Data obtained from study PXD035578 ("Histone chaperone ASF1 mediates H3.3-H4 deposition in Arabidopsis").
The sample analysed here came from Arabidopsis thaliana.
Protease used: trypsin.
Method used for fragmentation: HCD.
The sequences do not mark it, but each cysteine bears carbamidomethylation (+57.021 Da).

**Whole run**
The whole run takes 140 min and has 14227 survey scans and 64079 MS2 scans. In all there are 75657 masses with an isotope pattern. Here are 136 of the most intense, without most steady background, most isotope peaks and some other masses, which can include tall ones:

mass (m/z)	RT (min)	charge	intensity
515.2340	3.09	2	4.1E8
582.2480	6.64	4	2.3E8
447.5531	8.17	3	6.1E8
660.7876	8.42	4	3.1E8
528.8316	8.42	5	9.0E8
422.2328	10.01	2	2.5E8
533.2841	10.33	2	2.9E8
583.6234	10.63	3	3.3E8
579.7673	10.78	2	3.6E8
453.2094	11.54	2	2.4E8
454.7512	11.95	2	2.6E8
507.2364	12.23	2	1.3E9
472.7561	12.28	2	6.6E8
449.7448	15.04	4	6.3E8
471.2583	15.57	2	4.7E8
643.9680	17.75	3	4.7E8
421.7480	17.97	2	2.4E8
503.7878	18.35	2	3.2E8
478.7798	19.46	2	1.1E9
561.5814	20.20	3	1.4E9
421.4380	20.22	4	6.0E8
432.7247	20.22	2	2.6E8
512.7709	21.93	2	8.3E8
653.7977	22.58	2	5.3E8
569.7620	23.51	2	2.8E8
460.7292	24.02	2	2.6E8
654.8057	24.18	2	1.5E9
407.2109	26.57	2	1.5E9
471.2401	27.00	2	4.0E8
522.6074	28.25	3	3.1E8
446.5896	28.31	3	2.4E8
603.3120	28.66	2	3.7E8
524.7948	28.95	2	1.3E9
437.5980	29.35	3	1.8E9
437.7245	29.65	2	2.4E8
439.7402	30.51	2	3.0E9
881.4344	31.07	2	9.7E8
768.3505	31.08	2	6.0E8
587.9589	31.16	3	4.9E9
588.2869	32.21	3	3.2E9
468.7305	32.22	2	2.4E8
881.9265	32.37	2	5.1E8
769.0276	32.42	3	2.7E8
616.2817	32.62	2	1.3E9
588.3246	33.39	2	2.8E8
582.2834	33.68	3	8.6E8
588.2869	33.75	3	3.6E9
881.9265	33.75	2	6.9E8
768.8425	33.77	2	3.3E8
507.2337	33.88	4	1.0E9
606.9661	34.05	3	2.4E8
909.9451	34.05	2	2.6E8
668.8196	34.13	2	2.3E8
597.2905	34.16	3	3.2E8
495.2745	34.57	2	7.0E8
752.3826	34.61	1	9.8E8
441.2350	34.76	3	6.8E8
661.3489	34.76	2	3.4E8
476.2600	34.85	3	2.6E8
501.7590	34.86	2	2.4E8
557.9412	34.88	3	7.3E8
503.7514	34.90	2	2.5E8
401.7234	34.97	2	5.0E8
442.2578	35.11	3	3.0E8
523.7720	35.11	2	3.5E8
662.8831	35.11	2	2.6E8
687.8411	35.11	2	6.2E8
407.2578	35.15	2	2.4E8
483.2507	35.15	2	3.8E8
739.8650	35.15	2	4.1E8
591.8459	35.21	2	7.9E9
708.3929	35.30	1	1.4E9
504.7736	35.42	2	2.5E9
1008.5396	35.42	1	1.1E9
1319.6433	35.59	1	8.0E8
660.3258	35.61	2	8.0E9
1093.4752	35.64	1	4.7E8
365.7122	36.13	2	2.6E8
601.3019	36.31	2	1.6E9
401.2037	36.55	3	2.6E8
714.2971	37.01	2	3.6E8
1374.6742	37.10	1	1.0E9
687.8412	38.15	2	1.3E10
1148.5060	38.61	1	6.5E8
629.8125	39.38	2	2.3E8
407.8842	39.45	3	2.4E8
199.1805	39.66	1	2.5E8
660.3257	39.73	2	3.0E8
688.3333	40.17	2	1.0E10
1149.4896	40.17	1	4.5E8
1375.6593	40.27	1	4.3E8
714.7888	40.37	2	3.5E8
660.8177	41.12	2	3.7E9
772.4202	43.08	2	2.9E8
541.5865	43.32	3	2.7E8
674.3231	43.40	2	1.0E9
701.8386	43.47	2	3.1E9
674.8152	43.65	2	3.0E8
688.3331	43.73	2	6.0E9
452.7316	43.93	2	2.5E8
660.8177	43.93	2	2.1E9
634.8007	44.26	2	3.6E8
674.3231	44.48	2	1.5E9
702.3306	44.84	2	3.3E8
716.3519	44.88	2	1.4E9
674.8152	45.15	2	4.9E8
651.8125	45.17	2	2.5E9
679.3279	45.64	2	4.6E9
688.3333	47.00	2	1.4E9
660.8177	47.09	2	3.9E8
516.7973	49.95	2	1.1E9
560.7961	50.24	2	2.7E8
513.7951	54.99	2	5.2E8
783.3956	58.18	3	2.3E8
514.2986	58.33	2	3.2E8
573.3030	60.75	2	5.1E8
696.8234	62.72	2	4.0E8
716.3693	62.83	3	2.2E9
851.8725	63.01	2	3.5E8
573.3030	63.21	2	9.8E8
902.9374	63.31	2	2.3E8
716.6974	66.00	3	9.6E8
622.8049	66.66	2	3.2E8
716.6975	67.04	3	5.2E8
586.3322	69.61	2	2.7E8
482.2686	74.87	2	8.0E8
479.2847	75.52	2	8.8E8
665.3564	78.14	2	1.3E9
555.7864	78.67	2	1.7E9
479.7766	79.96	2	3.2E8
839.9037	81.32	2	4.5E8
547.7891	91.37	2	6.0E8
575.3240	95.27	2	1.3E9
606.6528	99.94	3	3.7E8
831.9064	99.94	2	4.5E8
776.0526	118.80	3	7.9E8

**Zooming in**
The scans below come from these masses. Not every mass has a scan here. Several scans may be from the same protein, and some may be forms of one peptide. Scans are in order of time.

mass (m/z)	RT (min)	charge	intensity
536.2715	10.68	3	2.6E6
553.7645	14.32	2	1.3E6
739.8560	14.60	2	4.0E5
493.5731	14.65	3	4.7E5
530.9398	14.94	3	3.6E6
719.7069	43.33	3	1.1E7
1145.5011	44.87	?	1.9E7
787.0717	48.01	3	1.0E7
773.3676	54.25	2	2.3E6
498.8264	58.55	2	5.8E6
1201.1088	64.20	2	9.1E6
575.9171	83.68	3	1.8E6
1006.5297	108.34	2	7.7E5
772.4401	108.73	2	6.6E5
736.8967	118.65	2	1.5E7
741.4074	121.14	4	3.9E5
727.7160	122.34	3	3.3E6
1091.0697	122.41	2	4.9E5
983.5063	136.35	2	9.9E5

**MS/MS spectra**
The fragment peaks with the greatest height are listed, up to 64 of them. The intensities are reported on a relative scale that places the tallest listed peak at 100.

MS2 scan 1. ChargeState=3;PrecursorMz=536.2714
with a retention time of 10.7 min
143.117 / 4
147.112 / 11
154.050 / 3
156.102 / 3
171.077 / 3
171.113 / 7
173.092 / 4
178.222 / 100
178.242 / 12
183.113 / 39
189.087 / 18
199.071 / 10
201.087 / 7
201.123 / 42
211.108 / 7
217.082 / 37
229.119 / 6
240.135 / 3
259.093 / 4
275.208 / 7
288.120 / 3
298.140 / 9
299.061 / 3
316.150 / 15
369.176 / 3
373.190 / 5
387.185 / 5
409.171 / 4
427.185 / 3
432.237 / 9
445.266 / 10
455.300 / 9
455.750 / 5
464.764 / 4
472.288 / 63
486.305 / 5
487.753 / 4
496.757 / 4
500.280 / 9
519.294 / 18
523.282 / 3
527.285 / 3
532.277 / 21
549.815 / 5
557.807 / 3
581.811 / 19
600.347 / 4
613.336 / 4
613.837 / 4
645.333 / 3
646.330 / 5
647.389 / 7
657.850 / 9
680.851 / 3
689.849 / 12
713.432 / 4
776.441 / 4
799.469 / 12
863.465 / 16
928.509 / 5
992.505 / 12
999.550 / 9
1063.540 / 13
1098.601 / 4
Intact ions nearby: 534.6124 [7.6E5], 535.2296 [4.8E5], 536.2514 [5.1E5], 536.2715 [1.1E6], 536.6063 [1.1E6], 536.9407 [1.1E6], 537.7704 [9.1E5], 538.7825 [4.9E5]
Possible sequences:
- EVSEVAESEKPM[Oxidation]KK (confident, 99%)
Protein: Ribosomal protein L1p/L10e family (T20N10_10, Q9LXT5)
Annotated peaks:
143.117 / 4 unknown
147.112 / 11 y1
154.050 / 3 unknown
156.102 / 3 unknown
171.077 / 3 unknown
171.113 / 7 unknown
173.092 / 4 unknown
178.222 / 100 unknown
178.242 / 12 unknown
183.113 / 39 unknown
189.087 / 18 unknown
199.071 / 10 unknown
201.087 / 7 unknown
201.123 / 42 a2
211.108 / 7 b2-H2O
217.082 / 37 unknown
229.119 / 6 b2
240.135 / 3 unknown
259.093 / 4 unknown
275.208 / 7 y2
288.120 / 3 int(AES)
298.140 / 9 b3-H2O
299.061 / 3 unknown
316.150 / 15 b3
369.176 / 3 unknown
373.190 / 5 int(KPM[Oxidation])
387.185 / 5 int(SEVA)
409.171 / 4 unknown
427.185 / 3 b4-H2O
432.237 / 9 y7++
445.266 / 10 unknown
455.300 / 9 y4-CH4SO
455.750 / 5 unknown
464.764 / 4 unknown
472.288 / 63 unknown
486.305 / 5 unknown
487.753 / 4 y8-H2O++
496.757 / 4 y8++
500.280 / 9 y9-CH4SO++
519.294 / 18 y4
523.282 / 3 unknown
527.285 / 3 unknown
532.277 / 21 y9++
549.815 / 5 y10-CH4SO++
557.807 / 3 unknown
581.811 / 19 y10++
600.347 / 4 unknown
613.336 / 4 unknown
613.837 / 4 unknown
645.333 / 3 unknown
646.330 / 5 y11++
647.389 / 7 y5
657.850 / 9 y12-CH4SO++
680.851 / 3 y12-H2O++
689.849 / 12 y12++
713.432 / 4 unknown
776.441 / 4 y6
799.469 / 12 y7-CH4SO
863.465 / 16 y7
928.509 / 5 y8-CH4SO
992.505 / 12 y8
999.550 / 9 y9-CH4SO
1063.540 / 13 y9
1098.601 / 4 unknown

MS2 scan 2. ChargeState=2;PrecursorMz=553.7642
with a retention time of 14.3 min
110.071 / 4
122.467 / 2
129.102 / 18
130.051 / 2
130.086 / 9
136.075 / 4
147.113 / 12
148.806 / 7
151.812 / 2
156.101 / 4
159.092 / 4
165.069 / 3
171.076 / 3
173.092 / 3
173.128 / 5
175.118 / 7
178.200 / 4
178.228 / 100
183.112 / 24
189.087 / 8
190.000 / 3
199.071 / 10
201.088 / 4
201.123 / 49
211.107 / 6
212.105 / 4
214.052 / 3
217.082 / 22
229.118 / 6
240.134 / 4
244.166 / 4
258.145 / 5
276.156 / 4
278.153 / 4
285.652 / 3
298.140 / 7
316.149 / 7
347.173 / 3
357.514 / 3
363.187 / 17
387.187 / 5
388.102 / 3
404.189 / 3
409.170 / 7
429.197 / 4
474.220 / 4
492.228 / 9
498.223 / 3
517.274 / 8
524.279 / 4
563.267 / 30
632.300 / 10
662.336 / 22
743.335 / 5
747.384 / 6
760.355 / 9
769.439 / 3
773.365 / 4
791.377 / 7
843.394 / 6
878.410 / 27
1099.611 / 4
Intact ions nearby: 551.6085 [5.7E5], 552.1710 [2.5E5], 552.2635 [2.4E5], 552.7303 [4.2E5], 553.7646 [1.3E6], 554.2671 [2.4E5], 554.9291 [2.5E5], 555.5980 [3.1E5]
Compared with scan 1, the neutral mass is about 500.28 Da lighter. Recurring here: that scan's b2, b3 and y1. Shifted by that mass: that scan's y6 to 276.156 (y2 here), y7 to 363.187 (y3 here), y8 to 492.228 (y4 here), y9 to 563.267 (y5 here).
Possible sequences:
- EVSEVAESEK (confident, 99%)
Protein: Ribosomal protein L1p/L10e family (T20N10_10, Q9LXT5)
Annotated peaks:
110.071 / 4 unknown
122.467 / 2 unknown
129.102 / 18 y1-H2O
130.051 / 2 unknown
130.086 / 9 y1-NH3
136.075 / 4 unknown
147.113 / 12 y1
148.806 / 7 unknown
151.812 / 2 unknown
156.101 / 4 unknown
159.092 / 4 unknown
165.069 / 3 unknown
171.076 / 3 unknown
173.092 / 3 int(AE-CO)
173.128 / 5 unknown
175.118 / 7 unknown
178.200 / 4 unknown
178.228 / 100 unknown
183.112 / 24 unknown
189.087 / 8 int(SE-CO)
190.000 / 3 unknown
199.071 / 10 int(SE-H2O)
201.088 / 4 int(AE)
201.123 / 49 a2
211.107 / 6 b2-H2O
212.105 / 4 unknown
214.052 / 3 unknown
217.082 / 22 int(SE)
229.118 / 6 b2
240.134 / 4 unknown
244.166 / 4 unknown
258.145 / 5 y2-H2O
276.156 / 4 y2
278.153 / 4 unknown
285.652 / 3 unknown
298.140 / 7 b3-H2O
316.149 / 7 b3
347.173 / 3 unknown
357.514 / 3 unknown
363.187 / 17 y3
387.187 / 5 y7-H2O++
388.102 / 3 unknown
404.189 / 3 unknown
409.170 / 7 unknown
429.197 / 4 int(EVAE)
474.220 / 4 y4-H2O
492.228 / 9 y4
498.223 / 3 unknown
517.274 / 8 unknown
524.279 / 4 unknown
563.267 / 30 y5
632.300 / 10 unknown
662.336 / 22 y6
743.335 / 5 unknown
747.384 / 6 unknown
760.355 / 9 unknown
769.439 / 3 unknown
773.365 / 4 y7-H2O
791.377 / 7 y7
843.394 / 6 unknown
878.410 / 27 y8
1099.611 / 4 unknown

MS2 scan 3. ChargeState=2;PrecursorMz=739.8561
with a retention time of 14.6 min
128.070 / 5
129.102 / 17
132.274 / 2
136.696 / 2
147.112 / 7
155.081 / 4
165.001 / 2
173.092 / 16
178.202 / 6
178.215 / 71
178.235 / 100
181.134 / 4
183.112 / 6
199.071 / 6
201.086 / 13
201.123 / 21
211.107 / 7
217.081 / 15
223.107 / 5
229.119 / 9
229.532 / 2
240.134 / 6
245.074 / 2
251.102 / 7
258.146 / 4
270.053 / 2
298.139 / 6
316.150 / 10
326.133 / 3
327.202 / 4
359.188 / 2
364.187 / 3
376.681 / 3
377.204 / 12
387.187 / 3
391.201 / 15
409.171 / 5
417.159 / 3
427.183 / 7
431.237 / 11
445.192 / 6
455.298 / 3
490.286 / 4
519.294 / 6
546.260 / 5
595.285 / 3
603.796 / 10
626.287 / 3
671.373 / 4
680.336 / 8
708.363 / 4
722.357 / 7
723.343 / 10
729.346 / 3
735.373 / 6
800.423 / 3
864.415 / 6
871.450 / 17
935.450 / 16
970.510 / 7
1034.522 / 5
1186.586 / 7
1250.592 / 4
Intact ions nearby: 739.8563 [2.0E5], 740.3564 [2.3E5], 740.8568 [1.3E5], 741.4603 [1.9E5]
Relative to scan 1, this peptide measures about 128.09 Da lighter. Shared peaks include scan 1's b2, b3 and y1. Moved by the same mass: scan 1's y4 to 391.201 (y3 here), y5 to 519.294 (y4 here), y7 to 735.373 (y6 here), y8 to 864.415 (y7 here), y9 to 935.450 (y8 here).
Possible sequences:
- EVSEVAESEKPM[Oxidation]K (confident, 99%)
Protein: Ribosomal protein L1p/L10e family (T20N10_10, Q9LXT5)
Annotated peaks:
128.070 / 5 unknown
129.102 / 17 y1-H2O
132.274 / 2 unknown
136.696 / 2 unknown
147.112 / 7 y1
155.081 / 4 unknown
165.001 / 2 unknown
173.092 / 16 unknown
178.202 / 6 unknown
178.215 / 71 unknown
178.235 / 100 unknown
181.134 / 4 unknown
183.112 / 6 unknown
199.071 / 6 unknown
201.086 / 13 unknown
201.123 / 21 a2
211.107 / 7 b2-H2O
217.081 / 15 unknown
223.107 / 5 unknown
229.119 / 9 b2
229.532 / 2 unknown
240.134 / 6 unknown
245.074 / 2 unknown
251.102 / 7 unknown
258.146 / 4 unknown
270.053 / 2 unknown
298.139 / 6 b3-H2O
316.150 / 10 b3
326.133 / 3 unknown
327.202 / 4 y3-CH4SO
359.188 / 2 y6-H2O++
364.187 / 3 unknown
376.681 / 3 unknown
377.204 / 12 unknown
387.187 / 3 int(SEVA)
391.201 / 15 y3
409.171 / 5 unknown
417.159 / 3 int(AESE)
427.183 / 7 b4-H2O
431.237 / 11 unknown
445.192 / 6 b4
455.298 / 3 y4-CH4SO
490.286 / 4 unknown
519.294 / 6 y4
546.260 / 5 unknown
595.285 / 3 unknown
603.796 / 10 unknown
626.287 / 3 unknown
671.373 / 4 y6-CH4SO
680.336 / 8 unknown
708.363 / 4 unknown
722.357 / 7 unknown
723.343 / 10 unknown
729.346 / 3 unknown
735.373 / 6 y6
800.423 / 3 unknown
864.415 / 6 y7
871.450 / 17 y8-CH4SO
935.450 / 16 y8
970.510 / 7 unknown
1034.522 / 5 y9
1186.586 / 7 unknown
1250.592 / 4 y11

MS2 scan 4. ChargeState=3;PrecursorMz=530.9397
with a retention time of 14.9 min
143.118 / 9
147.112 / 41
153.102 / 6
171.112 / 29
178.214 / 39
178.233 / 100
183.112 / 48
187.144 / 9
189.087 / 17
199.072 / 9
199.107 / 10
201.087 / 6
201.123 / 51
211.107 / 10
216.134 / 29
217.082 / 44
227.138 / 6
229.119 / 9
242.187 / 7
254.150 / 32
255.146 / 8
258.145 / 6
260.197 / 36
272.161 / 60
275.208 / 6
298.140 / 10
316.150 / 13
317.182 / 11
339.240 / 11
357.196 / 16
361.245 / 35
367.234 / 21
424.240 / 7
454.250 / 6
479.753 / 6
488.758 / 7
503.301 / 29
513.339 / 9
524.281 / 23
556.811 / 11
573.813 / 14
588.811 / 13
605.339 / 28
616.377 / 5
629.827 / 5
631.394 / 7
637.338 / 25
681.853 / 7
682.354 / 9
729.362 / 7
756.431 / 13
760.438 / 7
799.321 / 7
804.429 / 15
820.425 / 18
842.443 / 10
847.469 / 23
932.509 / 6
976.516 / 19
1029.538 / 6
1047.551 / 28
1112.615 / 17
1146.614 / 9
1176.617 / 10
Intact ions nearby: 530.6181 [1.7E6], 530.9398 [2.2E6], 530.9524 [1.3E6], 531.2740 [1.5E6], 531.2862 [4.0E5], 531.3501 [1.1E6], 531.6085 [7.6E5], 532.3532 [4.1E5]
Against scan 1, the neutral mass is about 16.00 Da lighter. The peaks in common include scan 1's b2, b3, y1 and y2. Moved by the same mass, divided by the ion's charge: scan 1's y4 to 503.301, y5 to 631.394, y6 to 760.438, y7 to 847.469, y7++ to 424.240.
Possible sequences:
- EVSEVAESEKPMKK (confident, 99%)
Protein: Ribosomal protein L1p/L10e family (T20N10_10, Q9LXT5)
Annotated peaks:
143.118 / 9 unknown
147.112 / 41 y1
153.102 / 6 unknown
171.112 / 29 unknown
178.214 / 39 unknown
178.233 / 100 unknown
183.112 / 48 unknown
187.144 / 9 unknown
189.087 / 17 unknown
199.072 / 9 unknown
199.107 / 10 unknown
201.087 / 6 unknown
201.123 / 51 a2
211.107 / 10 b2-H2O
216.134 / 29 unknown
217.082 / 44 unknown
227.138 / 6 unknown
229.119 / 9 b2
242.187 / 7 unknown
254.150 / 32 unknown
255.146 / 8 unknown
258.145 / 6 unknown
260.197 / 36 unknown
272.161 / 60 unknown
275.208 / 6 y2
298.140 / 10 b3-H2O
316.150 / 13 b3
317.182 / 11 unknown
339.240 / 11 unknown
357.196 / 16 int(KPM)
361.245 / 35 unknown
367.234 / 21 unknown
424.240 / 7 y7++
454.250 / 6 unknown
479.753 / 6 y8-H2O++
488.758 / 7 y8++
503.301 / 29 y4
513.339 / 9 unknown
524.281 / 23 y9++
556.811 / 11 unknown
573.813 / 14 y10++
588.811 / 13 unknown
605.339 / 28 unknown
616.377 / 5 unknown
629.827 / 5 y11-NH3++
631.394 / 7 y5
637.338 / 25 unknown
681.853 / 7 y12++
682.354 / 9 y12++ iso1
729.362 / 7 unknown
756.431 / 13 unknown
760.438 / 7 y6
799.321 / 7 unknown
804.429 / 15 unknown
820.425 / 18 unknown
842.443 / 10 unknown
847.469 / 23 y7
932.509 / 6 unknown
976.516 / 19 y8
1029.538 / 6 y9-H2O
1047.551 / 28 y9
1112.615 / 17 unknown
1146.614 / 9 y10
1176.617 / 10 unknown

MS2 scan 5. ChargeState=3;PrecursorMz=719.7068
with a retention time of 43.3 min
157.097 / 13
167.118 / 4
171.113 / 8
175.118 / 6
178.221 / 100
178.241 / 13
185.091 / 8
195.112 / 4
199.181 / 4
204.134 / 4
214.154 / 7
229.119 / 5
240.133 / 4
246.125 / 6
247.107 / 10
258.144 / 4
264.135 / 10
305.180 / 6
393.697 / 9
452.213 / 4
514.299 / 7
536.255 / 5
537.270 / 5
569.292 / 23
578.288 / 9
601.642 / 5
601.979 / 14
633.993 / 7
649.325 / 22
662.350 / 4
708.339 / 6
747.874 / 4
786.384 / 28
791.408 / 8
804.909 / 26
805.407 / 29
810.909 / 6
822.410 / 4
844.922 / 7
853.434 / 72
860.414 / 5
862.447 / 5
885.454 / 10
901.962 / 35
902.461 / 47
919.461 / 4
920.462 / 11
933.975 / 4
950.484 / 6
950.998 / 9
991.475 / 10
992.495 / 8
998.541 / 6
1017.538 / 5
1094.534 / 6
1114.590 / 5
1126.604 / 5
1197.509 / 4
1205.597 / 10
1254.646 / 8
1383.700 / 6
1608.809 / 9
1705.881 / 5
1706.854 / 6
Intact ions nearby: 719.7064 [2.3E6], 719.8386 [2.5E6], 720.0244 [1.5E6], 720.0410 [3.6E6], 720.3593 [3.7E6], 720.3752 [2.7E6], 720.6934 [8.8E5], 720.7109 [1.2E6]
Possible sequences:
- AVSPPPPQEQQLVHASQTSR (confident, 99%)
Protein: Ribosomal protein L1p/L10e family (T20N10_10, Q9LXT5)
Annotated peaks:
157.097 / 13 unknown
167.118 / 4 unknown
171.113 / 8 b2
175.118 / 6 y1
178.221 / 100 unknown
178.241 / 13 unknown
185.091 / 8 unknown
195.112 / 4 unknown
199.181 / 4 unknown
204.134 / 4 unknown
214.154 / 7 unknown
229.119 / 5 unknown
240.133 / 4 b3-H2O
246.125 / 6 unknown
247.107 / 10 unknown
258.144 / 4 b3
264.135 / 10 unknown
305.180 / 6 unknown
393.697 / 9 y7++
452.213 / 4 int(PPQE)
514.299 / 7 unknown
536.255 / 5 unknown
537.270 / 5 unknown
569.292 / 23 unknown
578.288 / 9 y5
601.642 / 5 unknown
601.979 / 14 unknown
633.993 / 7 y17+++
649.325 / 22 y6
662.350 / 4 unknown
708.339 / 6 unknown
747.874 / 4 y13-NH3++
786.384 / 28 y7
791.408 / 8 unknown
804.909 / 26 y14++
805.407 / 29 y14++ iso1
810.909 / 6 unknown
822.410 / 4 unknown
844.922 / 7 y15-NH3++
853.434 / 72 y15++
860.414 / 5 unknown
862.447 / 5 unknown
885.454 / 10 y8
901.962 / 35 y16++
902.461 / 47 y16++ iso1
919.461 / 4 unknown
920.462 / 11 unknown
933.975 / 4 unknown
950.484 / 6 y17++
950.998 / 9 unknown
991.475 / 10 unknown
992.495 / 8 unknown
998.541 / 6 y9
1017.538 / 5 unknown
1094.534 / 6 unknown
1114.590 / 5 unknown
1126.604 / 5 y10
1197.509 / 4 unknown
1205.597 / 10 unknown
1254.646 / 8 y11
1383.700 / 6 y12
1608.809 / 9 y14
1705.881 / 5 y15
1706.854 / 6 unknown

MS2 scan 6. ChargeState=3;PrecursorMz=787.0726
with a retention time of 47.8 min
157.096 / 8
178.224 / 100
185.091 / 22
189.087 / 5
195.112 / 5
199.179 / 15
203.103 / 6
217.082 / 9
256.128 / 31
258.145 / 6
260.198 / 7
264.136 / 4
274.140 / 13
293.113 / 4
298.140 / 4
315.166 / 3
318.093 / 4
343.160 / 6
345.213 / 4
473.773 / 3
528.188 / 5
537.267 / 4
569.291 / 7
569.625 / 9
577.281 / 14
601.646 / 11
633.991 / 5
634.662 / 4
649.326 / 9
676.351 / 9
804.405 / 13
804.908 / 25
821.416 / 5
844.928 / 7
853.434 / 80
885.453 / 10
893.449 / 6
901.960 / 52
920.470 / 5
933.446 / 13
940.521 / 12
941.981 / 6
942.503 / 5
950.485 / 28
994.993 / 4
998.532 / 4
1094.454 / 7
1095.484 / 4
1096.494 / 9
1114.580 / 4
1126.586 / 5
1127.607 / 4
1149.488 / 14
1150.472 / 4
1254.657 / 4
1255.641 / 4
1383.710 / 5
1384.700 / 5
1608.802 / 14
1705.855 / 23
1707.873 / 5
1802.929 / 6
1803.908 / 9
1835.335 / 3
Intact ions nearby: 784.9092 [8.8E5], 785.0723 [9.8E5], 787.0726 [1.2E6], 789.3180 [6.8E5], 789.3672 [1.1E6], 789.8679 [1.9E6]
Relative to scan 5, this peptide measures about 202.10 Da heavier. Recurring here: that scan's y11, y12, y14, y14++, y15, y15++, y16++ and y17++.
Possible sequences:
- TTAVSPPPPQEQQLVHASQTSR (confident, 99%)
Protein: Ribosomal protein L1p/L10e family (T20N10_10, Q9LXT5)
Annotated peaks:
157.096 / 8 unknown
178.224 / 100 unknown
185.091 / 22 b2-H2O
189.087 / 5 int(TS)
195.112 / 5 int(PP)
199.179 / 15 unknown
203.103 / 6 b2
217.082 / 9 unknown
256.128 / 31 b3-H2O
258.145 / 6 int(AVS)
260.198 / 7 unknown
264.136 / 4 unknown
274.140 / 13 b3
293.113 / 4 unknown
298.140 / 4 unknown
315.166 / 3 unknown
318.093 / 4 unknown
343.160 / 6 unknown
345.213 / 4 unknown
473.773 / 3 unknown
528.188 / 5 unknown
537.267 / 4 unknown
569.291 / 7 unknown
569.625 / 9 unknown
577.281 / 14 unknown
601.646 / 11 unknown
633.991 / 5 unknown
634.662 / 4 unknown
649.326 / 9 y6
676.351 / 9 unknown
804.405 / 13 unknown
804.908 / 25 y14++
821.416 / 5 unknown
844.928 / 7 y15-NH3++
853.434 / 80 y15++
885.453 / 10 y8
893.449 / 6 y16-NH3++
901.960 / 52 y16++
920.470 / 5 unknown
933.446 / 13 unknown
940.521 / 12 unknown
941.981 / 6 y17-NH3++
942.503 / 5 unknown
950.485 / 28 y17++
994.993 / 4 unknown
998.532 / 4 y9
1094.454 / 7 unknown
1095.484 / 4 unknown
1096.494 / 9 unknown
1114.580 / 4 unknown
1126.586 / 5 y10
1127.607 / 4 unknown
1149.488 / 14 unknown
1150.472 / 4 unknown
1254.657 / 4 y11
1255.641 / 4 unknown
1383.710 / 5 y12
1384.700 / 5 unknown
1608.802 / 14 y14
1705.855 / 23 y15
1707.873 / 5 unknown
1802.929 / 6 y16
1803.908 / 9 unknown
1835.335 / 3 unknown

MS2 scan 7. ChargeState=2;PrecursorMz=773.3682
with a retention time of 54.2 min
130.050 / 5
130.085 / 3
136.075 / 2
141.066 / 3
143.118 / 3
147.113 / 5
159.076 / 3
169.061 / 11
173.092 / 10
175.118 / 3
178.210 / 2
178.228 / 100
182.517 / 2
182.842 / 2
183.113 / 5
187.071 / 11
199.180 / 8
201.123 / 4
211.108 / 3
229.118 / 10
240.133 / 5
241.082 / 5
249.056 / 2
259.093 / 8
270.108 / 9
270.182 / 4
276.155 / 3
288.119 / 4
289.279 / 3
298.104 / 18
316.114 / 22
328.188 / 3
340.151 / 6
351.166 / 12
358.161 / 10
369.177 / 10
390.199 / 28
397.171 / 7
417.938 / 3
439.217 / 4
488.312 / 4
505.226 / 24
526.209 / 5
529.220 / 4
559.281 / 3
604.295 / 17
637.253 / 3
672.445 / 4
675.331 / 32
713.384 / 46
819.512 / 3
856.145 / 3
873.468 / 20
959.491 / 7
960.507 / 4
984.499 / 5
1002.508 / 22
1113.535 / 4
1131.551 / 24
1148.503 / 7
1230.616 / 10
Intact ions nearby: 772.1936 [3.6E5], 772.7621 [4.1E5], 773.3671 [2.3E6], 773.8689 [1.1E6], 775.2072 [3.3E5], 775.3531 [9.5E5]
Possible sequences:
- EGEVEEVVAVDGGEK (confident, 99%)
Protein: Ribosomal protein L1p/L10e family (T20N10_10, Q9LXT5)
Annotated peaks:
130.050 / 5 unknown
130.085 / 3 y1-NH3
136.075 / 2 unknown
141.066 / 3 unknown
143.118 / 3 unknown
147.113 / 5 y1
159.076 / 3 a2
169.061 / 11 b2-H2O
173.092 / 10 unknown
175.118 / 3 unknown
178.210 / 2 unknown
178.228 / 100 unknown
182.517 / 2 unknown
182.842 / 2 unknown
183.113 / 5 unknown
187.071 / 11 b2
199.180 / 8 unknown
201.123 / 4 int(EV-CO)
211.108 / 3 int(EV-H2O)
229.118 / 10 int(EV)
240.133 / 5 unknown
241.082 / 5 int(EE-H2O)
249.056 / 2 unknown
259.093 / 8 int(EE)
270.108 / 9 unknown
270.182 / 4 int(VVA)
276.155 / 3 y2
288.119 / 4 a3
289.279 / 3 unknown
298.104 / 18 b3-H2O
316.114 / 22 b3
328.188 / 3 int(EVV)
340.151 / 6 int(EVE-H2O)
351.166 / 12 unknown
358.161 / 10 int(EVE)
369.177 / 10 unknown
390.199 / 28 y4
397.171 / 7 b4-H2O
417.938 / 3 unknown
439.217 / 4 unknown
488.312 / 4 unknown
505.226 / 24 y5
526.209 / 5 b5-H2O
529.220 / 4 unknown
559.281 / 3 unknown
604.295 / 17 y6
637.253 / 3 unknown
672.445 / 4 unknown
675.331 / 32 y7
713.384 / 46 unknown
819.512 / 3 unknown
856.145 / 3 unknown
873.468 / 20 y9
959.491 / 7 unknown
960.507 / 4 unknown
984.499 / 5 y10-H2O
1002.508 / 22 y10
1113.535 / 4 y11-H2O
1131.551 / 24 y11
1148.503 / 7 unknown
1230.616 / 10 y12

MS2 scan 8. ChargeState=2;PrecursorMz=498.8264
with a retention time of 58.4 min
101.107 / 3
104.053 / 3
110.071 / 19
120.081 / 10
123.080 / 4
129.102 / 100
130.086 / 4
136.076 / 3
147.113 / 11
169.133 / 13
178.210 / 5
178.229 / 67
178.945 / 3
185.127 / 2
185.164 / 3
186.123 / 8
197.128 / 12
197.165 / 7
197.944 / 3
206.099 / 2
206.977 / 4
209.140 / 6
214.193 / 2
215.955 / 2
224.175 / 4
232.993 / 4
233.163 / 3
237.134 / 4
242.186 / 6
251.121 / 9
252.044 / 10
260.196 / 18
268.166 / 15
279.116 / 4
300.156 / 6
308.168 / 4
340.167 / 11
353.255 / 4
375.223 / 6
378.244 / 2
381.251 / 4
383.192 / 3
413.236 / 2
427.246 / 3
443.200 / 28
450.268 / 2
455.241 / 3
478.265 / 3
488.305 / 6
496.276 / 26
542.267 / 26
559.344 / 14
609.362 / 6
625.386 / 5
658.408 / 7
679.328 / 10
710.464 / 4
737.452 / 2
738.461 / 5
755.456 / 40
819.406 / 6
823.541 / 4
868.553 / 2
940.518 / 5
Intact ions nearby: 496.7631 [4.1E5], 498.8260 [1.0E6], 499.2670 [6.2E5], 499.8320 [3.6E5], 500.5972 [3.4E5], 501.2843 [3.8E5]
Possible sequences:
- KIPVALDLK (confident, 99%)
Protein: Ribosomal protein L1p/L10e family (T20N10_10, Q9LXT5)
Annotated peaks:
101.107 / 3 a1
104.053 / 3 unknown
110.071 / 19 unknown
120.081 / 10 unknown
123.080 / 4 unknown
129.102 / 100 y1-H2O
130.086 / 4 y1-NH3
136.076 / 3 unknown
147.113 / 11 y1
169.133 / 13 unknown
178.210 / 5 unknown
178.229 / 67 unknown
178.945 / 3 unknown
185.127 / 2 unknown
185.164 / 3 unknown
186.123 / 8 unknown
197.128 / 12 unknown
197.165 / 7 unknown
197.944 / 3 unknown
206.099 / 2 unknown
206.977 / 4 unknown
209.140 / 6 unknown
214.193 / 2 a2
215.955 / 2 unknown
224.175 / 4 b2-H2O
232.993 / 4 unknown
233.163 / 3 unknown
237.134 / 4 unknown
242.186 / 6 b2
251.121 / 9 unknown
252.044 / 10 unknown
260.196 / 18 y2
268.166 / 15 int(PVA)
279.116 / 4 unknown
300.156 / 6 int(ALD)
308.168 / 4 unknown
340.167 / 11 unknown
353.255 / 4 unknown
375.223 / 6 y3
378.244 / 2 y7++
381.251 / 4 int(IPVA)
383.192 / 3 unknown
413.236 / 2 int(ALDL)
427.246 / 3 unknown
443.200 / 28 unknown
450.268 / 2 unknown
455.241 / 3 unknown
478.265 / 3 unknown
488.305 / 6 y4
496.276 / 26 int(PVALD)
542.267 / 26 unknown
559.344 / 14 y5
609.362 / 6 int(PVALDL)
625.386 / 5 unknown
658.408 / 7 y6
679.328 / 10 unknown
710.464 / 4 unknown
737.452 / 2 b7
738.461 / 5 unknown
755.456 / 40 y7
819.406 / 6 unknown
823.541 / 4 unknown
868.553 / 2 y8
940.518 / 5 unknown

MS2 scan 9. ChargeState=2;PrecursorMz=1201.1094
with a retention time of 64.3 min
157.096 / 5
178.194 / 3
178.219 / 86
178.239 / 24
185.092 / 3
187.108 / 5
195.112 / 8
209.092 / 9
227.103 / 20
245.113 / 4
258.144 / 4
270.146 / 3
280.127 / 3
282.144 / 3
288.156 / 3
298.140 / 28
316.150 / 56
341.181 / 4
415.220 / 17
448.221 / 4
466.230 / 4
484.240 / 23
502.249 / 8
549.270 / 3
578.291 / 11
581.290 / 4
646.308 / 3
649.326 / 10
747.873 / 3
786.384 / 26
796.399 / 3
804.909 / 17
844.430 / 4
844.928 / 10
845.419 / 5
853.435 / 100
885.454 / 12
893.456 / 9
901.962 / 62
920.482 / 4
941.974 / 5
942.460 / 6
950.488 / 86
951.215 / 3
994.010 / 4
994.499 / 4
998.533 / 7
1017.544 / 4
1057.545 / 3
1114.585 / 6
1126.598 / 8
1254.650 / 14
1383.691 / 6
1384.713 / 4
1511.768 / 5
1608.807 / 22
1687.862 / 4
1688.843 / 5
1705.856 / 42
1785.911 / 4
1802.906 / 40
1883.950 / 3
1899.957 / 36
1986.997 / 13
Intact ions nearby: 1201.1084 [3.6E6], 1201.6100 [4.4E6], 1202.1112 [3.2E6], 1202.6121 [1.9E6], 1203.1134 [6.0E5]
Compared with scan 6, the neutral mass is about 42.01 Da heavier. Shared peaks include scan 6's y12, y14, y14++, y15, y15++, y16, y16++ and y17++. Shifted by that mass: scan 6's b2 to 245.113, b3 to 316.150.
Possible sequences:
- [Acetyl]-TTAVSPPPPQEQQLVHASQTSR (confident, 99%)
Protein: Ribosomal protein L1p/L10e family (T20N10_10, Q9LXT5)
Annotated peaks:
157.096 / 5 int(SP-CO)
178.194 / 3 unknown
178.219 / 86 unknown
178.239 / 24 unknown
185.092 / 3 int(SP)
187.108 / 5 int(VS)
195.112 / 8 int(PP)
209.092 / 9 unknown
227.103 / 20 b2-H2O
245.113 / 4 b2
258.144 / 4 int(AVS)
270.146 / 3 unknown
280.127 / 3 unknown
282.144 / 3 int(SPP)
288.156 / 3 a3
298.140 / 28 b3-H2O
316.150 / 56 b3
341.181 / 4 unknown
415.220 / 17 b4
448.221 / 4 unknown
466.230 / 4 unknown
484.240 / 23 b5-H2O
502.249 / 8 b5
549.270 / 3 int(PPPQE)
578.291 / 11 y5
581.290 / 4 b6-H2O
646.308 / 3 unknown
649.326 / 10 y6
747.873 / 3 y13-NH3++
786.384 / 26 y7
796.399 / 3 y14-NH3++
804.909 / 17 y14++
844.430 / 4 y15-H2O++
844.928 / 10 y15-NH3++
845.419 / 5 unknown
853.435 / 100 y15++
885.454 / 12 y8
893.456 / 9 y16-NH3++
901.962 / 62 y16++
920.482 / 4 unknown
941.974 / 5 y17-NH3++
942.460 / 6 unknown
950.488 / 86 y17++
951.215 / 3 unknown
994.010 / 4 y18++
994.499 / 4 unknown
998.533 / 7 y9
1017.544 / 4 unknown
1057.545 / 3 unknown
1114.585 / 6 unknown
1126.598 / 8 y10
1254.650 / 14 y11
1383.691 / 6 y12
1384.713 / 4 unknown
1511.768 / 5 y13
1608.807 / 22 y14
1687.862 / 4 y15-H2O
1688.843 / 5 y15-NH3
1705.856 / 42 y15
1785.911 / 4 unknown
1802.906 / 40 y16
1883.950 / 3 unknown
1899.957 / 36 y17
1986.997 / 13 y18

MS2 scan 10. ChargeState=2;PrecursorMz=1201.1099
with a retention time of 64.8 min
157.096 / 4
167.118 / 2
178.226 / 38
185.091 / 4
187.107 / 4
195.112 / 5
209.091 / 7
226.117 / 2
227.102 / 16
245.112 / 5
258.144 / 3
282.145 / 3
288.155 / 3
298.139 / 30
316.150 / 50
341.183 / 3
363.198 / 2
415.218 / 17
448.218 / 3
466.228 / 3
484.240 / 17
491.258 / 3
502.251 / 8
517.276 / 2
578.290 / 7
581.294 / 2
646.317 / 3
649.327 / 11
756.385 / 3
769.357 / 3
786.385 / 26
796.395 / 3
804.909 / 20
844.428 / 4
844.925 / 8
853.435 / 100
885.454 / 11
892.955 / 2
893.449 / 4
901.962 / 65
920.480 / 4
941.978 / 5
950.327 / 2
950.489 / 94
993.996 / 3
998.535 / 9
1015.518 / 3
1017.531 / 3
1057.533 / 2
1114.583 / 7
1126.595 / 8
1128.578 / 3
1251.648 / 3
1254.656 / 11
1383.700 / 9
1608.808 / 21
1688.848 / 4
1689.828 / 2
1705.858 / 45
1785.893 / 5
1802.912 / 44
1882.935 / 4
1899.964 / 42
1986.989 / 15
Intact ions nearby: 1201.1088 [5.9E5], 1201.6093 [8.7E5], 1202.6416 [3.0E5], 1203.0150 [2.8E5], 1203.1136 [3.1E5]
The same precursor as scan 9 and at about the same time. Recurring here: scan 9's y15, y15++, y16, y16++, y17, y17++, y18 and y18++.
Possible sequences:
- [Acetyl]-TTAVSPPPPQEQQLVHASQTSR (confident, 99%)
Protein: Ribosomal protein L1p/L10e family (T20N10_10, Q9LXT5)
Annotated peaks:
157.096 / 4 int(SP-CO)
167.118 / 2 int(PP-CO)
178.226 / 38 unknown
185.091 / 4 int(SP)
187.107 / 4 int(VS)
195.112 / 5 int(PP)
209.091 / 7 unknown
226.117 / 2 int(PQ)
227.102 / 16 b2-H2O
245.112 / 5 b2
258.144 / 3 int(AVS)
282.145 / 3 int(SPP)
288.155 / 3 a3
298.139 / 30 b3-H2O
316.150 / 50 b3
341.183 / 3 unknown
363.198 / 2 y3
415.218 / 17 b4
448.218 / 3 unknown
466.228 / 3 unknown
484.240 / 17 b5-H2O
491.258 / 3 y4
502.251 / 8 b5
517.276 / 2 int(PPPPQ)
578.290 / 7 y5
581.294 / 2 b6-H2O
646.317 / 3 int(PPPPQE)
649.327 / 11 y6
756.385 / 3 y13++
769.357 / 3 y7-NH3
786.385 / 26 y7
796.395 / 3 y14-NH3++
804.909 / 20 y14++
844.428 / 4 y15-H2O++
844.925 / 8 y15-NH3++
853.435 / 100 y15++
885.454 / 11 y8
892.955 / 2 y16-H2O++
893.449 / 4 y16-NH3++
901.962 / 65 y16++
920.480 / 4 unknown
941.978 / 5 y17-NH3++
950.327 / 2 unknown
950.489 / 94 y17++
993.996 / 3 y18++
998.535 / 9 y9
1015.518 / 3 unknown
1017.531 / 3 unknown
1057.533 / 2 unknown
1114.583 / 7 unknown
1126.595 / 8 y10
1128.578 / 3 unknown
1251.648 / 3 unknown
1254.656 / 11 y11
1383.700 / 9 y12
1608.808 / 21 y14
1688.848 / 4 y15-NH3
1689.828 / 2 unknown
1705.858 / 45 y15
1785.893 / 5 y16-NH3
1802.912 / 44 y16
1882.935 / 4 y17-NH3
1899.964 / 42 y17
1986.989 / 15 y18

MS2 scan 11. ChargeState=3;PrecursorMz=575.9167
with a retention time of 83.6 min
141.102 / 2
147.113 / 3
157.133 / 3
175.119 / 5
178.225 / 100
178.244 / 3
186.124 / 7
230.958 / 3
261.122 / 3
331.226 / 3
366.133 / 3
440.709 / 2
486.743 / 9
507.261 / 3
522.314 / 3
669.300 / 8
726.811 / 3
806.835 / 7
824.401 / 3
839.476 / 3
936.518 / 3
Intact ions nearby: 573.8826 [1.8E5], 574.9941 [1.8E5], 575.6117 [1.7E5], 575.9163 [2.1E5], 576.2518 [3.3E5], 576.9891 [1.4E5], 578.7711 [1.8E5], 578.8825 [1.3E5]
Possible sequences:
- LCDSYDMFFTDRR (confident, 99%)
Protein: Ribosomal protein L1p/L10e family (T20N10_10, Q9LXT5)
Annotated peaks:
141.102 / 2 unknown
147.113 / 3 unknown
157.133 / 3 unknown
175.119 / 5 y1
178.225 / 100 unknown
178.244 / 3 unknown
186.124 / 7 unknown
230.958 / 3 unknown
261.122 / 3 unknown
331.226 / 3 y2
366.133 / 3 int(DSY)
440.709 / 2 unknown
486.743 / 9 y7++
507.261 / 3 unknown
522.314 / 3 unknown
669.300 / 8 y10++
726.811 / 3 y11++
806.835 / 7 y12++
824.401 / 3 y6-NH3
839.476 / 3 unknown
936.518 / 3 unknown

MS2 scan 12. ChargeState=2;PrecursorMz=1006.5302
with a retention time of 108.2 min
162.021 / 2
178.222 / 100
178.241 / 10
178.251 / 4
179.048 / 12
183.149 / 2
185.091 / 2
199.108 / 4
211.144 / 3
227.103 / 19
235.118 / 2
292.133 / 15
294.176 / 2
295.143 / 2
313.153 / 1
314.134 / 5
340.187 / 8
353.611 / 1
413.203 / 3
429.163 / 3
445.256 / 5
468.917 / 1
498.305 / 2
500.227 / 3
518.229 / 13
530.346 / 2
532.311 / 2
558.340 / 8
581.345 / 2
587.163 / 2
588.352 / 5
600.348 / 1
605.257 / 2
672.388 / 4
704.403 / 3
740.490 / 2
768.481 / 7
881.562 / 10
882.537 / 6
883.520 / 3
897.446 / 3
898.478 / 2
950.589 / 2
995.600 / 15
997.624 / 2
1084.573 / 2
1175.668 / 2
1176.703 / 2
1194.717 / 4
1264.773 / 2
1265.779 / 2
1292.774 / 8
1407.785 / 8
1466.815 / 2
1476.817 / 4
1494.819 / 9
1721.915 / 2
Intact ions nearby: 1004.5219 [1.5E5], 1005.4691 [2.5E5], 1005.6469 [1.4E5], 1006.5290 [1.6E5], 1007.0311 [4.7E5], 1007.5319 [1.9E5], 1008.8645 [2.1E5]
Possible sequences:
- IPLPHPLINPTVDSPEIC (confident, 99%)
Protein: Ribosomal protein L1p/L10e family (T20N10_10, Q9LXT5)
Annotated peaks:
162.021 / 2 unknown
178.222 / 100 unknown
178.241 / 10 unknown
178.251 / 4 unknown
179.048 / 12 y1
183.149 / 2 a2
185.091 / 2 unknown
199.108 / 4 unknown
211.144 / 3 b2
227.103 / 19 unknown
235.118 / 2 unknown
292.133 / 15 y2
294.176 / 2 unknown
295.143 / 2 unknown
313.153 / 1 int(NPT)
314.134 / 5 int(SPE)
340.187 / 8 int(PEI)
353.611 / 1 unknown
413.203 / 3 int(PTVD)
429.163 / 3 int(DSPE)
445.256 / 5 int(PLPH)
468.917 / 1 unknown
498.305 / 2 b9++
500.227 / 3 unknown
518.229 / 13 y4
530.346 / 2 a5
532.311 / 2 unknown
558.340 / 8 b5
581.345 / 2 unknown
587.163 / 2 unknown
588.352 / 5 b11-H2O++
600.348 / 1 unknown
605.257 / 2 y5
672.388 / 4 unknown
704.403 / 3 b13++
740.490 / 2 unknown
768.481 / 7 b7
881.562 / 10 b8
882.537 / 6 unknown
883.520 / 3 unknown
897.446 / 3 unknown
898.478 / 2 unknown
950.589 / 2 unknown
995.600 / 15 b9
997.624 / 2 unknown
1084.573 / 2 unknown
1175.668 / 2 unknown
1176.703 / 2 unknown
1194.717 / 4 unknown
1264.773 / 2 a12
1265.779 / 2 a12 iso1
1292.774 / 8 b12
1407.785 / 8 b13
1466.815 / 2 unknown
1476.817 / 4 b14-H2O
1494.819 / 9 b14
1721.915 / 2 unknown

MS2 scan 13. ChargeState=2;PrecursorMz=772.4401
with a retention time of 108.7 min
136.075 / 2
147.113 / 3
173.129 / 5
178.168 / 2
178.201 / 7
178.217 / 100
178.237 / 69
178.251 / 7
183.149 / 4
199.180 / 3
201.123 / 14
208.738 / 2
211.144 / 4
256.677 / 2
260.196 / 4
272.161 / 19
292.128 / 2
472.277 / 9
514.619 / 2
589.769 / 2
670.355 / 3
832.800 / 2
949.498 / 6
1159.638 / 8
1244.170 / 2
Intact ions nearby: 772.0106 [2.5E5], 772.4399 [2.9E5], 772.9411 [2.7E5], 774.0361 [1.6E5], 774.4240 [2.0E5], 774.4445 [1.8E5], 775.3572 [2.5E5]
Possible sequences:
- SLALPIYQSVPDLK (confident, 99%)
Protein: Ribosomal protein L1p/L10e family (T20N10_10, Q9LXT5)
Annotated peaks:
136.075 / 2 Imm-Y
147.113 / 3 y1
173.129 / 5 a2
178.168 / 2 unknown
178.201 / 7 unknown
178.217 / 100 unknown
178.237 / 69 unknown
178.251 / 7 unknown
183.149 / 4 unknown
199.180 / 3 unknown
201.123 / 14 b2
208.738 / 2 unknown
211.144 / 4 unknown
256.677 / 2 unknown
260.196 / 4 y2
272.161 / 19 b3
292.128 / 2 unknown
472.277 / 9 y4
514.619 / 2 unknown
589.769 / 2 unknown
670.355 / 3 unknown
832.800 / 2 unknown
949.498 / 6 y8
1159.638 / 8 y10
1244.170 / 2 unknown

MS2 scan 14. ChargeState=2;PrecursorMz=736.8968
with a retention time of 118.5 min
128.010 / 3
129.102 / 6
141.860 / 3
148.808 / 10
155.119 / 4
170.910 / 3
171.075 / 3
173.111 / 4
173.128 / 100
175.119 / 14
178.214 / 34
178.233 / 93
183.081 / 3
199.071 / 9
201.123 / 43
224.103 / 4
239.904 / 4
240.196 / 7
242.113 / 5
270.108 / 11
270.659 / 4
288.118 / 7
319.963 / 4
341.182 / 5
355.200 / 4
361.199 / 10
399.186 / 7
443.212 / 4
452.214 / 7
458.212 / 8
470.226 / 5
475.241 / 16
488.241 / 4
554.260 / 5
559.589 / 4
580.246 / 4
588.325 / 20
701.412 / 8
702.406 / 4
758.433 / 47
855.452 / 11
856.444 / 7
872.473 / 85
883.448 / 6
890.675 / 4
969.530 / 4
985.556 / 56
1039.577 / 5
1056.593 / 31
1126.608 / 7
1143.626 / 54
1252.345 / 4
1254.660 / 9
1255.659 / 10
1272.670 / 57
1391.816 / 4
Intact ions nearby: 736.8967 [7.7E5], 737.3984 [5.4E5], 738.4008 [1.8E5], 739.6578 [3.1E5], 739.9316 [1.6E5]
Possible sequences:
- TVESALNGLINWR (confident, 99%)
Protein: Ribosomal protein L1p/L10e family (T20N10_10, Q9LXT5)
Annotated peaks:
128.010 / 3 unknown
129.102 / 6 unknown
141.860 / 3 unknown
148.808 / 10 unknown
155.119 / 4 unknown
170.910 / 3 unknown
171.075 / 3 unknown
173.111 / 4 unknown
173.128 / 100 a2
175.119 / 14 y1
178.214 / 34 unknown
178.233 / 93 unknown
183.081 / 3 unknown
199.071 / 9 unknown
201.123 / 43 b2
224.103 / 4 unknown
239.904 / 4 unknown
240.196 / 7 unknown
242.113 / 5 unknown
270.108 / 11 int(ESA-H2O)
270.659 / 4 unknown
288.118 / 7 int(ESA)
319.963 / 4 unknown
341.182 / 5 unknown
355.200 / 4 unknown
361.199 / 10 y2
399.186 / 7 b4-H2O
443.212 / 4 unknown
452.214 / 7 unknown
458.212 / 8 y3-NH3
470.226 / 5 b5-H2O
475.241 / 16 y3
488.241 / 4 unknown
554.260 / 5 unknown
559.589 / 4 unknown
580.246 / 4 unknown
588.325 / 20 y4
701.412 / 8 y5
702.406 / 4 unknown
758.433 / 47 y6
855.452 / 11 y7-NH3
856.444 / 7 unknown
872.473 / 85 y7
883.448 / 6 unknown
890.675 / 4 unknown
969.530 / 4 unknown
985.556 / 56 y8
1039.577 / 5 y9-NH3
1056.593 / 31 y9
1126.608 / 7 y10-NH3
1143.626 / 54 y10
1252.345 / 4 unknown
1254.660 / 9 y11-H2O
1255.659 / 10 y11-H2O iso1
1272.670 / 57 y11
1391.816 / 4 unknown

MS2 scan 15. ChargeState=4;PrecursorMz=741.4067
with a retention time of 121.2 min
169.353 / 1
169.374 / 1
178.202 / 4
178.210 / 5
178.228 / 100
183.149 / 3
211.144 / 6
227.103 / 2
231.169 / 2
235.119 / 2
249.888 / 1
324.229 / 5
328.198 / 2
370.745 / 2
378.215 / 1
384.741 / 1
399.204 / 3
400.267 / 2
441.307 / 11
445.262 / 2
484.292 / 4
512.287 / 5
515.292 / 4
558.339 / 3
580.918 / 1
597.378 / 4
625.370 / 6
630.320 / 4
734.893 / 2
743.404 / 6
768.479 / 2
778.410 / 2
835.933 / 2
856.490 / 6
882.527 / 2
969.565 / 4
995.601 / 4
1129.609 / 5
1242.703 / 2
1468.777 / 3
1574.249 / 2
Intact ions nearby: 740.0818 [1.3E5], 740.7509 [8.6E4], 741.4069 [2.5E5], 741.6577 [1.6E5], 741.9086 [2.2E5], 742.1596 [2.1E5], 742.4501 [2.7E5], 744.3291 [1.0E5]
Against scan 12, the neutral mass is about 950.55 Da heavier. Shared peaks include scan 12's b2, b5, b7 and b9. Shifted by that mass: that scan's y1 to 1129.609 (y9 here), y2 to 1242.703 (y10 here), y4 to 1468.777 (y12 here).
Possible sequences:
- IPLPHPLINPTVDSPEICLIIDDRPK (confident, 99%)
Protein: Ribosomal protein L1p/L10e family (T20N10_10, Q9LXT5)
Annotated peaks:
169.353 / 1 unknown
169.374 / 1 unknown
178.202 / 4 unknown
178.210 / 5 unknown
178.228 / 100 unknown
183.149 / 3 a2
211.144 / 6 b2
227.103 / 2 unknown
231.169 / 2 unknown
235.119 / 2 unknown
249.888 / 1 unknown
324.229 / 5 b3
328.198 / 2 b6++
370.745 / 2 unknown
378.215 / 1 unknown
384.741 / 1 b7++
399.204 / 3 unknown
400.267 / 2 y3
441.307 / 11 unknown
445.262 / 2 unknown
484.292 / 4 unknown
512.287 / 5 unknown
515.292 / 4 y4
558.339 / 3 b5
580.918 / 1 unknown
597.378 / 4 unknown
625.370 / 6 unknown
630.320 / 4 y5
734.893 / 2 y12++
743.404 / 6 y6
768.479 / 2 b7
778.410 / 2 y13++
835.933 / 2 y14++
856.490 / 6 y7
882.527 / 2 unknown
969.565 / 4 y8
995.601 / 4 b9
1129.609 / 5 y9
1242.703 / 2 y10
1468.777 / 3 y12
1574.249 / 2 unknown

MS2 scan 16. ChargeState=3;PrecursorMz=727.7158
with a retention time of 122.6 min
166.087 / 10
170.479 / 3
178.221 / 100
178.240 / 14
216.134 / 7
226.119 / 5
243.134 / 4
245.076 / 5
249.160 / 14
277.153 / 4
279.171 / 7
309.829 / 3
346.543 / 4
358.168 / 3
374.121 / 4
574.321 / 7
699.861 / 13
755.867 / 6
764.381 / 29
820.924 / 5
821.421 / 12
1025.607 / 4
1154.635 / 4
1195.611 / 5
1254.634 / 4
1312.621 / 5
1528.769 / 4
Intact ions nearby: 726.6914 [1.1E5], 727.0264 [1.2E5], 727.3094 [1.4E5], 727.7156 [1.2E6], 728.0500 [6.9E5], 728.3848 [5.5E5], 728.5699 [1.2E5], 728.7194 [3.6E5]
Possible sequences:
- SKTEKPQLLEEDELVYLF (confident, 99%)
Protein: Ribosomal protein L1p/L10e family (T20N10_10, Q9LXT5)
Annotated peaks:
166.087 / 10 y1
170.479 / 3 unknown
178.221 / 100 unknown
178.240 / 14 unknown
216.134 / 7 b2
226.119 / 5 unknown
243.134 / 4 unknown
245.076 / 5 unknown
249.160 / 14 unknown
277.153 / 4 unknown
279.171 / 7 y2
309.829 / 3 unknown
346.543 / 4 unknown
358.168 / 3 unknown
374.121 / 4 int(EED)
574.321 / 7 b5
699.861 / 13 b12++
755.867 / 6 b13-NH3++
764.381 / 29 b13++
820.924 / 5 b14++
821.421 / 12 unknown
1025.607 / 4 b9
1154.635 / 4 b10
1195.611 / 5 unknown
1254.634 / 4 unknown
1312.621 / 5 unknown
1528.769 / 4 unknown

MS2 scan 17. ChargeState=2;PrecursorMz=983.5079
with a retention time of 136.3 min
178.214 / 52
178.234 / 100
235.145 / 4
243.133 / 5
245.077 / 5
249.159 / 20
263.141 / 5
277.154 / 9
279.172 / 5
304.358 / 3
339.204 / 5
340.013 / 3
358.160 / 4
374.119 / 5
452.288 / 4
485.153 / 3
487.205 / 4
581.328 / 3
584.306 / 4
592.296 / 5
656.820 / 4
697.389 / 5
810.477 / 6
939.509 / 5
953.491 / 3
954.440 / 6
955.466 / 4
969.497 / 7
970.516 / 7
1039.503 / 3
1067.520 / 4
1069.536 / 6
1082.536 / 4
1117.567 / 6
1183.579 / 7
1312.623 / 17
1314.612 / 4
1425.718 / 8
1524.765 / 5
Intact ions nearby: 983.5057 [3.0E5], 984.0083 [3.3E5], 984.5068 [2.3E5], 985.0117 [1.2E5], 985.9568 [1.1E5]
Compared with scan 16, the neutral mass is about 215.12 Da lighter. Recurring here: scan 16's y2. Shifted by that mass, divided by the ion's charge: that scan's b9 to 810.477 (b7 here), b10 to 939.509 (b8 here), b12++ to 592.296 (b10++ here), b13++ to 656.820 (b11++ here).
Possible sequences:
- TEKPQLLEEDELVYLF (confident, 99%)
Protein: Ribosomal protein L1p/L10e family (T20N10_10, Q9LXT5)
Annotated peaks:
178.214 / 52 unknown
178.234 / 100 unknown
235.145 / 4 unknown
243.133 / 5 unknown
245.077 / 5 unknown
249.159 / 20 unknown
263.141 / 5 unknown
277.154 / 9 unknown
279.172 / 5 y2
304.358 / 3 unknown
339.204 / 5 unknown
340.013 / 3 unknown
358.160 / 4 unknown
374.119 / 5 unknown
452.288 / 4 unknown
485.153 / 3 unknown
487.205 / 4 unknown
581.328 / 3 unknown
584.306 / 4 b5
592.296 / 5 b10++
656.820 / 4 b11++
697.389 / 5 b6
810.477 / 6 b7
939.509 / 5 b8
953.491 / 3 unknown
954.440 / 6 unknown
955.466 / 4 unknown
969.497 / 7 unknown
970.516 / 7 unknown
1039.503 / 3 unknown
1067.520 / 4 unknown
1069.536 / 6 unknown
1082.536 / 4 unknown
1117.567 / 6 unknown
1183.579 / 7 b10
1312.623 / 17 b11
1314.612 / 4 unknown
1425.718 / 8 b12
1524.765 / 5 b13

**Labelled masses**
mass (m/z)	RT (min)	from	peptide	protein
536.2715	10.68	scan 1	EVSEVAESEKPM[Oxidation]KK	Ribosomal protein L1p/L10e family (Q9LXT5)
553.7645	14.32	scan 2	EVSEVAESEK	Ribosomal protein L1p/L10e family (Q9LXT5)
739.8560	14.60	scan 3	EVSEVAESEKPM[Oxidation]K	Ribosomal protein L1p/L10e family (Q9LXT5)
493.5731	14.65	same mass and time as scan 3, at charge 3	EVSEVAESEKPM[Oxidation]K	Ribosomal protein L1p/L10e family (Q9LXT5)
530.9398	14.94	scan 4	EVSEVAESEKPMKK	Ribosomal protein L1p/L10e family (Q9LXT5)
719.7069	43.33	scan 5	AVSPPPPQEQQLVHASQTSR	Ribosomal protein L1p/L10e family (Q9LXT5)
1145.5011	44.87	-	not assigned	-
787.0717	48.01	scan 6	TTAVSPPPPQEQQLVHASQTSR	Ribosomal protein L1p/L10e family (Q9LXT5)
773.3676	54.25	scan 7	EGEVEEVVAVDGGEK	Ribosomal protein L1p/L10e family (Q9LXT5)
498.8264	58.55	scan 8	KIPVALDLK	Ribosomal protein L1p/L10e family (Q9LXT5)
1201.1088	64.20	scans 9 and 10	[Acetyl]-TTAVSPPPPQEQQLVHASQTSR	Ribosomal protein L1p/L10e family (Q9LXT5)
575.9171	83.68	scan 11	LCDSYDMFFTDRR	Ribosomal protein L1p/L10e family (Q9LXT5)
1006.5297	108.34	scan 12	IPLPHPLINPTVDSPEIC	Ribosomal protein L1p/L10e family (Q9LXT5)
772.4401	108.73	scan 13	SLALPIYQSVPDLK	Ribosomal protein L1p/L10e family (Q9LXT5)
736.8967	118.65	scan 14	TVESALNGLINWR	Ribosomal protein L1p/L10e family (Q9LXT5)
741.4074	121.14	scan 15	IPLPHPLINPTVDSPEICLIIDDRPK	Ribosomal protein L1p/L10e family (Q9LXT5)
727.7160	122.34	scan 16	SKTEKPQLLEEDELVYLF	Ribosomal protein L1p/L10e family (Q9LXT5)
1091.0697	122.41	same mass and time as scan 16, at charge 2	SKTEKPQLLEEDELVYLF	Ribosomal protein L1p/L10e family (Q9LXT5)
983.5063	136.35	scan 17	TEKPQLLEEDELVYLF	Ribosomal protein L1p/L10e family (Q9LXT5)

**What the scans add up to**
- Scans 1, 2, 3, 4, 5, 6, 7, 8, 9, 10, 11, 12, 13, 14, 15, 16 and 17: 14 peptides of Ribosomal protein L1p/L10e family (T20N10_10, Q9LXT5). These scans cover residues 2-23, 28-40, 44-61, 78-103, 144-156, 174-182, 253-266, 284-298 and 353-366 of its 446 residues.